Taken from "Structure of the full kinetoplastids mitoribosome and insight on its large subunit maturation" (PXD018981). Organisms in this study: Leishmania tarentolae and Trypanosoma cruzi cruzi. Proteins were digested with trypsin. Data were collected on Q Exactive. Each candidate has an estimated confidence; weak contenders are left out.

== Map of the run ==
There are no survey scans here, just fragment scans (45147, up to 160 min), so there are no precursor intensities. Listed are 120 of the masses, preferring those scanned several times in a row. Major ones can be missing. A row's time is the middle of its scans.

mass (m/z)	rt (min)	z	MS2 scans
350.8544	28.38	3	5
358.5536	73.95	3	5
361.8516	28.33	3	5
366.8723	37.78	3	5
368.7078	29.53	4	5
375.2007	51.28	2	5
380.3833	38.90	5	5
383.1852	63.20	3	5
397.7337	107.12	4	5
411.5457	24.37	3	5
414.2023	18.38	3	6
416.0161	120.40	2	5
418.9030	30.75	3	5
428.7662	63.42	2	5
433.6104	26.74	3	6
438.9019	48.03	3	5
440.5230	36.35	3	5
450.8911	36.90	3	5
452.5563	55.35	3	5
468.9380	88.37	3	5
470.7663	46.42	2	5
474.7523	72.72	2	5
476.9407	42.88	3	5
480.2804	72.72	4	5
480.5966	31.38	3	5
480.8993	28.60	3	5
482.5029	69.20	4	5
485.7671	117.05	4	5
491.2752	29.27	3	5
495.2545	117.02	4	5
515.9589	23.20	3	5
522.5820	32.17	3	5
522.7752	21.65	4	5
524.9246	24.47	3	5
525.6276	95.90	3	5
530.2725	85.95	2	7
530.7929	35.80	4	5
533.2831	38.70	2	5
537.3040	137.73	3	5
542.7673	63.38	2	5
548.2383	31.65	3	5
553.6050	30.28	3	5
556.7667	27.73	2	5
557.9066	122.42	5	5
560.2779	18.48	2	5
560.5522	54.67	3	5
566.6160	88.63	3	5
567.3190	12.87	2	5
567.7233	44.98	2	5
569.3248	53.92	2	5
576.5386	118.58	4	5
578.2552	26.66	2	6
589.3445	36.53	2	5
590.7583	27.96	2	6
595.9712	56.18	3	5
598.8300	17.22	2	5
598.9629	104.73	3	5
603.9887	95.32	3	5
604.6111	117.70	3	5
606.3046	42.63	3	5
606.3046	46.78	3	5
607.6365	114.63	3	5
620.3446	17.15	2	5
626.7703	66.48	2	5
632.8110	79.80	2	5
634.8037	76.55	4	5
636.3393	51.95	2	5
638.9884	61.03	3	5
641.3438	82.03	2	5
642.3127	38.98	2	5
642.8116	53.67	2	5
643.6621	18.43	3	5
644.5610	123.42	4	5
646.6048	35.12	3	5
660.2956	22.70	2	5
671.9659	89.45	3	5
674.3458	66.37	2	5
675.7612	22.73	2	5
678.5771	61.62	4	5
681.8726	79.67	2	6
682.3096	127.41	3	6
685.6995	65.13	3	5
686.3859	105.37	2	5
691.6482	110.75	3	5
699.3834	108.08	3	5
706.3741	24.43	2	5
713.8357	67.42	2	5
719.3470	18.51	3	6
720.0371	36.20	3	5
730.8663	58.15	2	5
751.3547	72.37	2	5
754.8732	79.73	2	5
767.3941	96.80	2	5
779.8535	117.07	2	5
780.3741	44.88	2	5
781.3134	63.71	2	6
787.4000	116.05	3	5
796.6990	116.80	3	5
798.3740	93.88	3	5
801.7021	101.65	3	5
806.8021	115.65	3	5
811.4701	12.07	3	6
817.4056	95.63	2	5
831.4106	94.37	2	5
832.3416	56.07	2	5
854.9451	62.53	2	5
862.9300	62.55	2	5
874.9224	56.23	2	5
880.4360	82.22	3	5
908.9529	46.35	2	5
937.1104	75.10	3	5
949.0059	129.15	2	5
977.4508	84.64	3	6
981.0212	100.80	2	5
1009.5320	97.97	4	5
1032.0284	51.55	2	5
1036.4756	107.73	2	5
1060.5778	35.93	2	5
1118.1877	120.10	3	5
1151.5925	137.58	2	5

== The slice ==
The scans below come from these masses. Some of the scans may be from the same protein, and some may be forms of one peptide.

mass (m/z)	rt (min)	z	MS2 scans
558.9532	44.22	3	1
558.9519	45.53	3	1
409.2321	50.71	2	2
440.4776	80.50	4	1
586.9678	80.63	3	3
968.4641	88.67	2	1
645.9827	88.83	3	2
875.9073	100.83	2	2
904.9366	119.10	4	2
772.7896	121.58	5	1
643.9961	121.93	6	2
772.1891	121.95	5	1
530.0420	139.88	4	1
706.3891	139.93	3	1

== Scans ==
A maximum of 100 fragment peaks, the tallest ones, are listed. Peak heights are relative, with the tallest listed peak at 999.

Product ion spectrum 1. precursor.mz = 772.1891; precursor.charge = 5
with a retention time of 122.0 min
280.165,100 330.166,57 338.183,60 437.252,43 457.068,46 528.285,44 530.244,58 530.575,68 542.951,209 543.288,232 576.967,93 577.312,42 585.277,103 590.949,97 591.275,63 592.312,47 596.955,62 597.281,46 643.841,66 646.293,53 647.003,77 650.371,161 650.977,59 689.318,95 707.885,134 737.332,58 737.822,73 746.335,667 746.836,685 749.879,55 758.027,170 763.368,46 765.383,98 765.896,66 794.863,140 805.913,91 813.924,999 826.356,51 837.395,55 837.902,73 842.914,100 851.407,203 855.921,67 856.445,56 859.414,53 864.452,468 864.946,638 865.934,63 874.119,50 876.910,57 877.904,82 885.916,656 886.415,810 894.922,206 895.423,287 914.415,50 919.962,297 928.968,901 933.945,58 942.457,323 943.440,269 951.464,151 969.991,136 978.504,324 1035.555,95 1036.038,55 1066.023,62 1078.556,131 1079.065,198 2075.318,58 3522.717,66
Interpreted peaks: 650.371 y10++, 707.885 y11++, 813.924 y13++, 542.951 y13+++, 864.452 y14++, 928.968 y15++, 978.504 y16++, 1078.556 y18++, 338.183 b3, 437.252 b4, 746.335 b13++, 794.863 b14++, 530.244 b14+++, 851.407 b15++, 894.922 b16++, 596.955 b16+++, 951.464 b17++, 919.962 y15-H2O++, 969.991 y16-NH3++, 737.332 b13-H2O++, 737.822 b13-NH3++, 885.916 b16-H2O++, 886.415 b16-NH3++, 942.457 b17-H2O++, 330.166 int(VET), 530.575 b14+++ iso1, 543.288 y13+++ iso1, 746.836 b13++ iso1, 864.946 y14++ iso1, 895.423 b16++ iso1, 1079.065 y18++ iso1
Match: HSIVEQTAMQHNDPLSLVETPDDQLDREELRLK - fairly confident, 90%
Source protein: Mitochondrial small ribosomal subunit Rsm22 (C3747_69g130, A0A2V2WPA2, Trypanosoma cruzi)

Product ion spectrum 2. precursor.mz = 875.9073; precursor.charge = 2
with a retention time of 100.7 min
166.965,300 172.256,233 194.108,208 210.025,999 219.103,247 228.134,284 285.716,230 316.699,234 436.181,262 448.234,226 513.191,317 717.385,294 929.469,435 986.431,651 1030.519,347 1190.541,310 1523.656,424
Interpreted peaks: 717.385 y7, 929.469 y9, 1030.519 y10, 1190.541 y11, 1523.656 y14, 228.134 b2
Match: VQADFC(cam)TPDGDLVTGR - fairly confident, 90%
Source protein: Mitochondrial small ribosomal subunit Rsm22 (C3747_69g130, A0A2V2WPA2, Trypanosoma cruzi)

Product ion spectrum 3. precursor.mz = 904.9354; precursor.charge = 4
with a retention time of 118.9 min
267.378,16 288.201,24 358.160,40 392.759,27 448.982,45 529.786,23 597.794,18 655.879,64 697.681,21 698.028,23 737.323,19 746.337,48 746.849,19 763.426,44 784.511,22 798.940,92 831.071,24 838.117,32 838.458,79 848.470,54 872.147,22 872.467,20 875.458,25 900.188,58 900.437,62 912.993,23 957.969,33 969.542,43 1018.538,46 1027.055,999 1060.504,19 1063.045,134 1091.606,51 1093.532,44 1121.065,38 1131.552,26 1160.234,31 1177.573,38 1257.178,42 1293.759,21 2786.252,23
Interpreted peaks: 288.201 y2, 529.786 y8++, 957.969 y16++, 1063.045 y18++, 1177.573 y20++, 831.071 y21+++, 1060.504 y27+++, 1093.532 y28+++, 1160.234 y30+++, 746.337 b13++, 737.323 b13-H2O++, 900.188 precursor-H2O++++, 900.437 precursor-NH3++++
Match: HSIVEQTAMQHNDPLSLVETPDDQLDREELR with an M+1 precursor - leaning, 75%; HSIVEQ(deam)TAMQHNDPLSLVETPDDQLDREELR - doubtful, 5%; HSIVEQTAMQ(deam)HNDPLSLVETPDDQLDREELR - doubtful, 5%; another sequence or form - doubtful, 15%
Source protein: Mitochondrial small ribosomal subunit Rsm22 (C3747_69g130, A0A2V2WPA2, Trypanosoma cruzi)

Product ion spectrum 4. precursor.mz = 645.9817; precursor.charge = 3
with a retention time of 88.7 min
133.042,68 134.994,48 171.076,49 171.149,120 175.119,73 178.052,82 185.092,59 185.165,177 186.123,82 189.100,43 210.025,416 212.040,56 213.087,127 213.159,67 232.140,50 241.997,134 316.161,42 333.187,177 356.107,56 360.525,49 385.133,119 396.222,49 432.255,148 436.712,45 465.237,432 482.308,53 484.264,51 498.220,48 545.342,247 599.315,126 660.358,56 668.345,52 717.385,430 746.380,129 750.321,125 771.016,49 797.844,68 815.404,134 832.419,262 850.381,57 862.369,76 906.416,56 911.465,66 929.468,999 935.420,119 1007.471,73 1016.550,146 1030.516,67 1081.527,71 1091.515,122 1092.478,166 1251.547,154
Against scan 2, the neutral mass is about 185.12 Da heavier. The peaks in common include scan 2's y7, y9 and y10.
Interpreted peaks: 175.119 y1, 232.140 y2, 333.187 y3, 432.255 y4, 545.342 y5, 660.358 y6, 717.385 y7, 832.419 y8, 929.468 y9, 465.237 y9++, 1030.516 y10, 186.123 b2, 599.315 b6, 746.380 b7, 906.416 b8, 1007.471 b9, 316.161 y3-NH3, 911.465 y9-H2O, 396.222 b4-NH3, 185.092 int(PD-CO), 185.165 int(LV-CO), 213.087 int(PD), 213.159 int(LV), 385.133 int(PDGD), 498.220 int(PDGDL), 133.042 imm(C(cam))
Match: GKVQADFC(cam)TPDGDLVTGR - confident, 99%
Source protein: Mitochondrial small ribosomal subunit Rsm22 (C3747_69g130, A0A2V2WPA2, Trypanosoma cruzi)

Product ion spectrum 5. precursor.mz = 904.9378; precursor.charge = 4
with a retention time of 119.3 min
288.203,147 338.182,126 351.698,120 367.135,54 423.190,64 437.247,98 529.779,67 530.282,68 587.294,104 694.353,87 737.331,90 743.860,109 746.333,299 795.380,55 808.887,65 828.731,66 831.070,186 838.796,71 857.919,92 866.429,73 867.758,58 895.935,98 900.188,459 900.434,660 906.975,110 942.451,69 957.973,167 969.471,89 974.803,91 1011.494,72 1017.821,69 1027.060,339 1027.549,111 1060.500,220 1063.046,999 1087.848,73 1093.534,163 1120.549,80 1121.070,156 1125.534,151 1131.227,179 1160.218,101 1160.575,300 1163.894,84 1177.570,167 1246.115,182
Interpreted peaks: 288.203 y2, 351.698 y5++, 529.779 y8++, 587.294 y9++, 743.860 y12++, 857.919 y14++, 957.973 y16++, 1063.046 y18++, 1120.549 y19++, 1177.570 y20++, 1246.115 y21++, 831.070 y21+++, 974.803 y25+++, 1060.500 y27+++, 1093.534 y28+++, 1131.227 y29+++, 1160.218 y30+++, 338.182 b3, 437.247 b4, 694.353 b6, 866.429 b8, 1125.534 b10, 746.333 b13++, 737.331 b13-H2O++, 942.451 b17-H2O++, 900.188 precursor-H2O++++, 900.434 precursor-NH3++++, 367.135 int(HND), 530.282 y8++ iso1
Match: HSIVEQTAMQHNDPLSLVETPDDQLDREELR with an M+1 precursor - confident, 99%
Source protein: Mitochondrial small ribosomal subunit Rsm22 (C3747_69g130, A0A2V2WPA2, Trypanosoma cruzi)

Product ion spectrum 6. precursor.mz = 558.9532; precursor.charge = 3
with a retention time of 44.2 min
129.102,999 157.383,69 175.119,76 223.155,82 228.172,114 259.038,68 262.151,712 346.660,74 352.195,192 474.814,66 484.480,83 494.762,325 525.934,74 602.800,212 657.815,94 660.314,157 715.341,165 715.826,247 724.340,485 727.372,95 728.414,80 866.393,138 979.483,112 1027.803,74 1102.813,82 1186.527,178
Interpreted peaks: 175.119 y1, 262.151 y2, 352.195 y6++, 494.762 y9++, 602.800 y11++, 660.314 y12++, 724.340 y13++, 228.172 b2, 715.341 y13-H2O++, 715.826 y13-NH3++
Match: VKQDTDLGN(deam)GRIDSR - confident, 98%
Source protein: Mitochondrial small ribosomal subunit Rsm22 (C3747_69g130, A0A2V2WPA2, Trypanosoma cruzi)

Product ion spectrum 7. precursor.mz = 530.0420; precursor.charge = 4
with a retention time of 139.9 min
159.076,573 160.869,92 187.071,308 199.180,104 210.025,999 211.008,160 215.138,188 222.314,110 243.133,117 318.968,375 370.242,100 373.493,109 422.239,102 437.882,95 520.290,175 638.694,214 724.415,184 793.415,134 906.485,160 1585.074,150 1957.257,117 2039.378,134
Interpreted peaks: 422.239 y4, 793.415 y7, 906.485 y8, 724.415 y13++, 187.071 b2, 159.076 a2, 370.242 int(LQK)
Match: DAELLQKVEGKLEELFGAK - fairly confident, 90%
Source protein: Mitochondrial small ribosomal subunit Rsm22 (C3747_69g130, A0A2V2WPA2, Trypanosoma cruzi)

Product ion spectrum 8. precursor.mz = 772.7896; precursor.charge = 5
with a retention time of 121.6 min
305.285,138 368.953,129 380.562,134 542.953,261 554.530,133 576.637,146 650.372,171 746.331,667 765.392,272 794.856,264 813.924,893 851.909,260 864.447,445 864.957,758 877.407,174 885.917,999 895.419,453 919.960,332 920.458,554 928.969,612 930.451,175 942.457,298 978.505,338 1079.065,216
Interpreted peaks: 650.372 y10++, 765.392 y12++, 813.924 y13++, 542.953 y13+++, 864.447 y14++, 576.637 y14+++, 928.969 y15++, 978.505 y16++, 746.331 b13++, 794.856 b14++, 919.960 y15-H2O++, 920.458 y15-NH3++, 885.917 b16-H2O++, 942.457 b17-H2O++, 864.957 y14++ iso1
Match: HSIVEQTAMQHNDPLSLVETPDDQLDREELRLK with an M+3 precursor - fairly confident, 85%; another sequence or form - doubtful, 15%
Source protein: Mitochondrial small ribosomal subunit Rsm22 (C3747_69g130, A0A2V2WPA2, Trypanosoma cruzi)

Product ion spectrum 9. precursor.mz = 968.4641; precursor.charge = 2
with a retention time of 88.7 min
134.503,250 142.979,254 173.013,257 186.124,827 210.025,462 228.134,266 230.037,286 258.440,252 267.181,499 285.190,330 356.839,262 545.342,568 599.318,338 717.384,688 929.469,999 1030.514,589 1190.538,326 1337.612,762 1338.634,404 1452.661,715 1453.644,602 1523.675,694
Same neutral mass as scan 4, at another charge and at about the same time. Shared peaks include scan 4's b2, b6, y5, y7, y9 and y10.
Interpreted peaks: 545.342 y5, 717.384 y7, 929.469 y9, 1030.514 y10, 1190.538 y11, 1337.612 y12, 1452.661 y13, 1523.675 y14, 186.124 b2, 285.190 b3, 599.318 b6, 267.181 b3-H2O, 228.134 int(VQ)
Match: GKVQADFC(cam)TPDGDLVTGR - confident, 99%
Source protein: Mitochondrial small ribosomal subunit Rsm22 (C3747_69g130, A0A2V2WPA2, Trypanosoma cruzi)

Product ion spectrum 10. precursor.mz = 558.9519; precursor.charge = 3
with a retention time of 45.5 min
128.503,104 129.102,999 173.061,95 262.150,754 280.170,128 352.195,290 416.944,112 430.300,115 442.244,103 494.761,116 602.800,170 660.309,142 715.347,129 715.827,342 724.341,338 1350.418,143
Same precursor as scan 6. Shared peaks include scan 6's y2, y6++, y9++, y11++, y12++ and y13++.
Interpreted peaks: 262.150 y2, 352.195 y6++, 494.761 y9++, 602.800 y11++, 660.309 y12++, 724.341 y13++, 715.827 y13-NH3++
Match: VKQDTDLGN(deam)GRIDSR - fairly confident, 90%
Source protein: Mitochondrial small ribosomal subunit Rsm22 (C3747_69g130, A0A2V2WPA2, Trypanosoma cruzi)

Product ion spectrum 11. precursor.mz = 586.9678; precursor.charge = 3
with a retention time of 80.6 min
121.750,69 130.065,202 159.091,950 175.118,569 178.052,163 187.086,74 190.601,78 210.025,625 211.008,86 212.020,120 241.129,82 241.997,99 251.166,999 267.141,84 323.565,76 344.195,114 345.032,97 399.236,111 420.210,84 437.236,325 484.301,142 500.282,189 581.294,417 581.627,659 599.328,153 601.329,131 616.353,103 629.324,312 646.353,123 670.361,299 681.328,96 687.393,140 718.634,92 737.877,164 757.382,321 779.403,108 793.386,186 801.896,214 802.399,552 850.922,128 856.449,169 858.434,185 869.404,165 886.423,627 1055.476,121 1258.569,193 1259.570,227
Interpreted peaks: 175.118 y1, 251.166 y4++, 616.353 y5, 687.393 y6, 344.195 y6++, 437.236 y7++, 801.896 y13++, 399.236 b3, 500.282 b4, 629.324 b5, 757.382 b6, 886.423 b7, 1258.569 b10, 484.301 y4-NH3, 599.328 y5-NH3, 670.361 y6-NH3, 856.449 y7-NH3, 793.386 y13-NH3++, 869.404 b7-NH3, 1055.476 b8-NH3, 601.329 a5, 858.434 a7, 581.294 precursor-NH3+++, 159.091 imm(W), 581.627 precursor-NH3+++ iso1, 1259.570 b10 iso1
Match: REITEQEWADAVRR - confident, 99%
Source protein: Mitochondrial small ribosomal subunit Rsm22 (C3747_69g130, A0A2V2WPA2, Trypanosoma cruzi)

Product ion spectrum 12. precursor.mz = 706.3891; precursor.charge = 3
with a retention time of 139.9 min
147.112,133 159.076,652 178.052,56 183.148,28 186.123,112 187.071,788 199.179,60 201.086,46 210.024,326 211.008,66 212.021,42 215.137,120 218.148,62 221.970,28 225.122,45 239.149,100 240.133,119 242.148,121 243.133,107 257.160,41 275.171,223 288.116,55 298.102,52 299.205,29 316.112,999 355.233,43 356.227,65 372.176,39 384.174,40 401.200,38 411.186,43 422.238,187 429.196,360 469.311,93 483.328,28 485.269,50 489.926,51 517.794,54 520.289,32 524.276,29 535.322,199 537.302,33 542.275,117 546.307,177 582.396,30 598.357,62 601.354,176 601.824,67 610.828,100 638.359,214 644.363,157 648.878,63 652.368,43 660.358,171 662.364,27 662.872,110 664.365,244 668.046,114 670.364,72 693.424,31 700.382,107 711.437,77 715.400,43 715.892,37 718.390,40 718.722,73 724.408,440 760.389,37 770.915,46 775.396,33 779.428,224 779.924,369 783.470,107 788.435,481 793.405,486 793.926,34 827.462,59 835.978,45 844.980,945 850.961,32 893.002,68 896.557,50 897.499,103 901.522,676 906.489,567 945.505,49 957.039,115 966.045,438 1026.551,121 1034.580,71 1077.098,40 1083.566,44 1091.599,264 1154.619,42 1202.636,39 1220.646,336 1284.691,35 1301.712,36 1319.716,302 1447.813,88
Same neutral mass as scan 7, in a different charge state and at about the same time. Shared peaks include scan 7's b2, y4, y7, y8 and y13++.
Interpreted peaks: 147.112 y1, 218.148 y2, 275.171 y3, 422.238 y4, 535.322 y5, 664.365 y6, 793.405 y7, 906.489 y8, 1034.580 y9, 517.794 y9++, 1091.599 y10, 546.307 y10++, 1220.646 y11, 610.828 y11++, 1319.716 y12, 660.358 y12++, 1447.813 y13, 724.408 y13++, 788.435 y14++, 844.980 y15++, 901.522 y16++, 601.354 y16+++, 966.045 y17++, 644.363 y17+++, 668.046 y18+++, 187.071 b2, 316.112 b3, 429.196 b4, 542.275 b5, 897.499 b8, 1026.551 b9, 1083.566 b10, 662.872 b12++, 257.160 y3-H2O, 775.396 y7-H2O, 537.302 y10-H2O++, 1202.636 y11-H2O, 601.824 y11-H2O++, 1301.712 y12-H2O, 715.400 y13-H2O++, 715.892 y13-NH3++, 779.428 y14-H2O++, 779.924 y14-NH3++, 835.978 y15-H2O++, 893.002 y16-NH3++, 957.039 y17-H2O++, 298.102 b3-H2O, 411.186 b4-H2O, 718.390 b13-H2O++, 159.076 a2, 288.116 a3, 401.200 a4, 700.382 precursor-H2O+++, 186.123 int(GK), 201.086 int(AE), 215.137 int(EL-CO), 225.122 int(EL-H2O), 242.148 int(LQ), 243.133 int(EL), 299.205 int(GKL), 355.233 int(LLQ), 356.227 int(QKV), 372.176 int(LEE), 469.311 int(LQKV), 483.328 int(LLQK), 485.269 int(QKVE)
Match: DAELLQKVEGKLEELFGAK - confident, 99%
Source protein: Mitochondrial small ribosomal subunit Rsm22 (C3747_69g130, A0A2V2WPA2, Trypanosoma cruzi)

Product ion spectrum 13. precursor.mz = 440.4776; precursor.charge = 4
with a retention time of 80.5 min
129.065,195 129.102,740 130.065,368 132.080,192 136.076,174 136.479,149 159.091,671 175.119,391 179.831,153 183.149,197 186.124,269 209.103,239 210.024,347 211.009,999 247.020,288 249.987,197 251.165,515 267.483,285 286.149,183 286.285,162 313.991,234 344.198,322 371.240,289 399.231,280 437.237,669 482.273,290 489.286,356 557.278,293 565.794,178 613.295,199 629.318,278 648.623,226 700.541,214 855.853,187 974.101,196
The same neutral mass as scan 11, in a different charge state and at about the same time. The peaks in common include that scan's b3, b5, y1, y4++, y6++ and y7++.
Interpreted peaks: 175.119 y1, 251.165 y4++, 344.198 y6++, 437.237 y7++, 565.794 y9++, 286.149 b2, 399.231 b3, 629.318 b5, 557.278 y9-NH3++, 482.273 b4-H2O, 371.240 a3, 159.091 imm(W)
Match: REITEQEWADAVRR - confident, 99%
Source protein: Mitochondrial small ribosomal subunit Rsm22 (C3747_69g130, A0A2V2WPA2, Trypanosoma cruzi)

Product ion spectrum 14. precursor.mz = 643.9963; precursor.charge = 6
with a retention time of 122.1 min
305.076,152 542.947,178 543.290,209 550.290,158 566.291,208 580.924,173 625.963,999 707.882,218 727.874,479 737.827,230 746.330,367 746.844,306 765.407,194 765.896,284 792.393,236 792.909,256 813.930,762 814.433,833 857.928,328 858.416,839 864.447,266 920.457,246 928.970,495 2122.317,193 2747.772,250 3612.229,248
Interpreted peaks: 707.882 y11++, 765.407 y12++, 813.930 y13++, 542.947 y13+++, 864.447 y14++, 928.970 y15++, 566.291 b5, 746.330 b13++, 920.457 y15-NH3++, 737.827 b13-NH3++, 814.433 y13++ iso1
Match: HSIVEQTAMQHNDPLSLVETPDDQLDREELRLK with an M+2 precursor - tentative, 60%; another sequence or form - tentative, 40%
Source protein: Mitochondrial small ribosomal subunit Rsm22 (C3747_69g130, A0A2V2WPA2, Trypanosoma cruzi), if the peptide is right

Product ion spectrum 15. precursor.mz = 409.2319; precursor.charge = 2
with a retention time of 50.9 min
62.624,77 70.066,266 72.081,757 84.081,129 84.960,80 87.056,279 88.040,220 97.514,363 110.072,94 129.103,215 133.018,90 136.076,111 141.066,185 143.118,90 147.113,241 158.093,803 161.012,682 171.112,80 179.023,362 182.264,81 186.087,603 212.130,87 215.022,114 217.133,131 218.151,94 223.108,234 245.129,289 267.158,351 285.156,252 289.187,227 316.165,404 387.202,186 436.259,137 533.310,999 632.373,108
Interpreted peaks: 147.113 y1, 218.151 y2, 289.187 y3, 436.259 y4, 533.310 y5, 267.158 y5++, 632.373 y6, 186.087 b2, 285.156 b3, 129.103 y1-H2O, 87.056 a1, 158.093 a2, 143.118 int(AV-CO), 171.112 int(AV), 217.133 int(PF-CO), 245.129 int(PF), 316.165 int(PFA), 387.202 int(PFAA), 70.066 imm(P), 72.081 imm(V), 84.081 imm(K-NH3)
Match: NAVPFAAK - confident, 99%
Source protein: Mitochondrial small ribosomal subunit Rsm22 (C3747_69g130, A0A2V2WPA2, Trypanosoma cruzi)

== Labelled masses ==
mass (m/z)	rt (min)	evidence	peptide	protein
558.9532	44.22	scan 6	VKQDTDLGN(deam)GRIDSR	Mitochondrial small ribosomal subunit Rsm22 (A0A2V2WPA2)
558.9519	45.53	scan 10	VKQDTDLGN(deam)GRIDSR	Mitochondrial small ribosomal subunit Rsm22 (A0A2V2WPA2)
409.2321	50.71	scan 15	NAVPFAAK	Mitochondrial small ribosomal subunit Rsm22 (A0A2V2WPA2)
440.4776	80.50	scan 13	REITEQEWADAVRR	Mitochondrial small ribosomal subunit Rsm22 (A0A2V2WPA2)
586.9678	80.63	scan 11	REITEQEWADAVRR	Mitochondrial small ribosomal subunit Rsm22 (A0A2V2WPA2)
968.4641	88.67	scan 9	GKVQADFC(cam)TPDGDLVTGR	Mitochondrial small ribosomal subunit Rsm22 (A0A2V2WPA2)
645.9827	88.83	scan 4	GKVQADFC(cam)TPDGDLVTGR	Mitochondrial small ribosomal subunit Rsm22 (A0A2V2WPA2)
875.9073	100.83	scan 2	VQADFC(cam)TPDGDLVTGR	Mitochondrial small ribosomal subunit Rsm22 (A0A2V2WPA2)
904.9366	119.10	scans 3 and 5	HSIVEQTAMQHNDPLSLVETPDDQLDREELR with an M+1 precursor	Mitochondrial small ribosomal subunit Rsm22 (A0A2V2WPA2)
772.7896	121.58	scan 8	HSIVEQTAMQHNDPLSLVETPDDQLDREELRLK with an M+3 precursor	Mitochondrial small ribosomal subunit Rsm22 (A0A2V2WPA2)
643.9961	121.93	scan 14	HSIVEQTAMQHNDPLSLVETPDDQLDREELRLK with an M+2 precursor (uncertain)	Mitochondrial small ribosomal subunit Rsm22 (A0A2V2WPA2), if the peptide is right
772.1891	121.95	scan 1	HSIVEQTAMQHNDPLSLVETPDDQLDREELRLK	Mitochondrial small ribosomal subunit Rsm22 (A0A2V2WPA2)
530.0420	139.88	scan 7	DAELLQKVEGKLEELFGAK	Mitochondrial small ribosomal subunit Rsm22 (A0A2V2WPA2)
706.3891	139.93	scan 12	DAELLQKVEGKLEELFGAK	Mitochondrial small ribosomal subunit Rsm22 (A0A2V2WPA2)

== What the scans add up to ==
- Scans 1, 2, 3, 4, 5, 6, 7, 8, 9, 10, 11, 12, 13 and 15: 8 peptides of Mitochondrial small ribosomal subunit Rsm22 (C3747_69g130, A0A2V2WPA2, Trypanosoma cruzi). These scans cover residues 828-845, 909-941, 947-994 and 1005-1012 of its 1037 residues. Scan 14 may belong here too.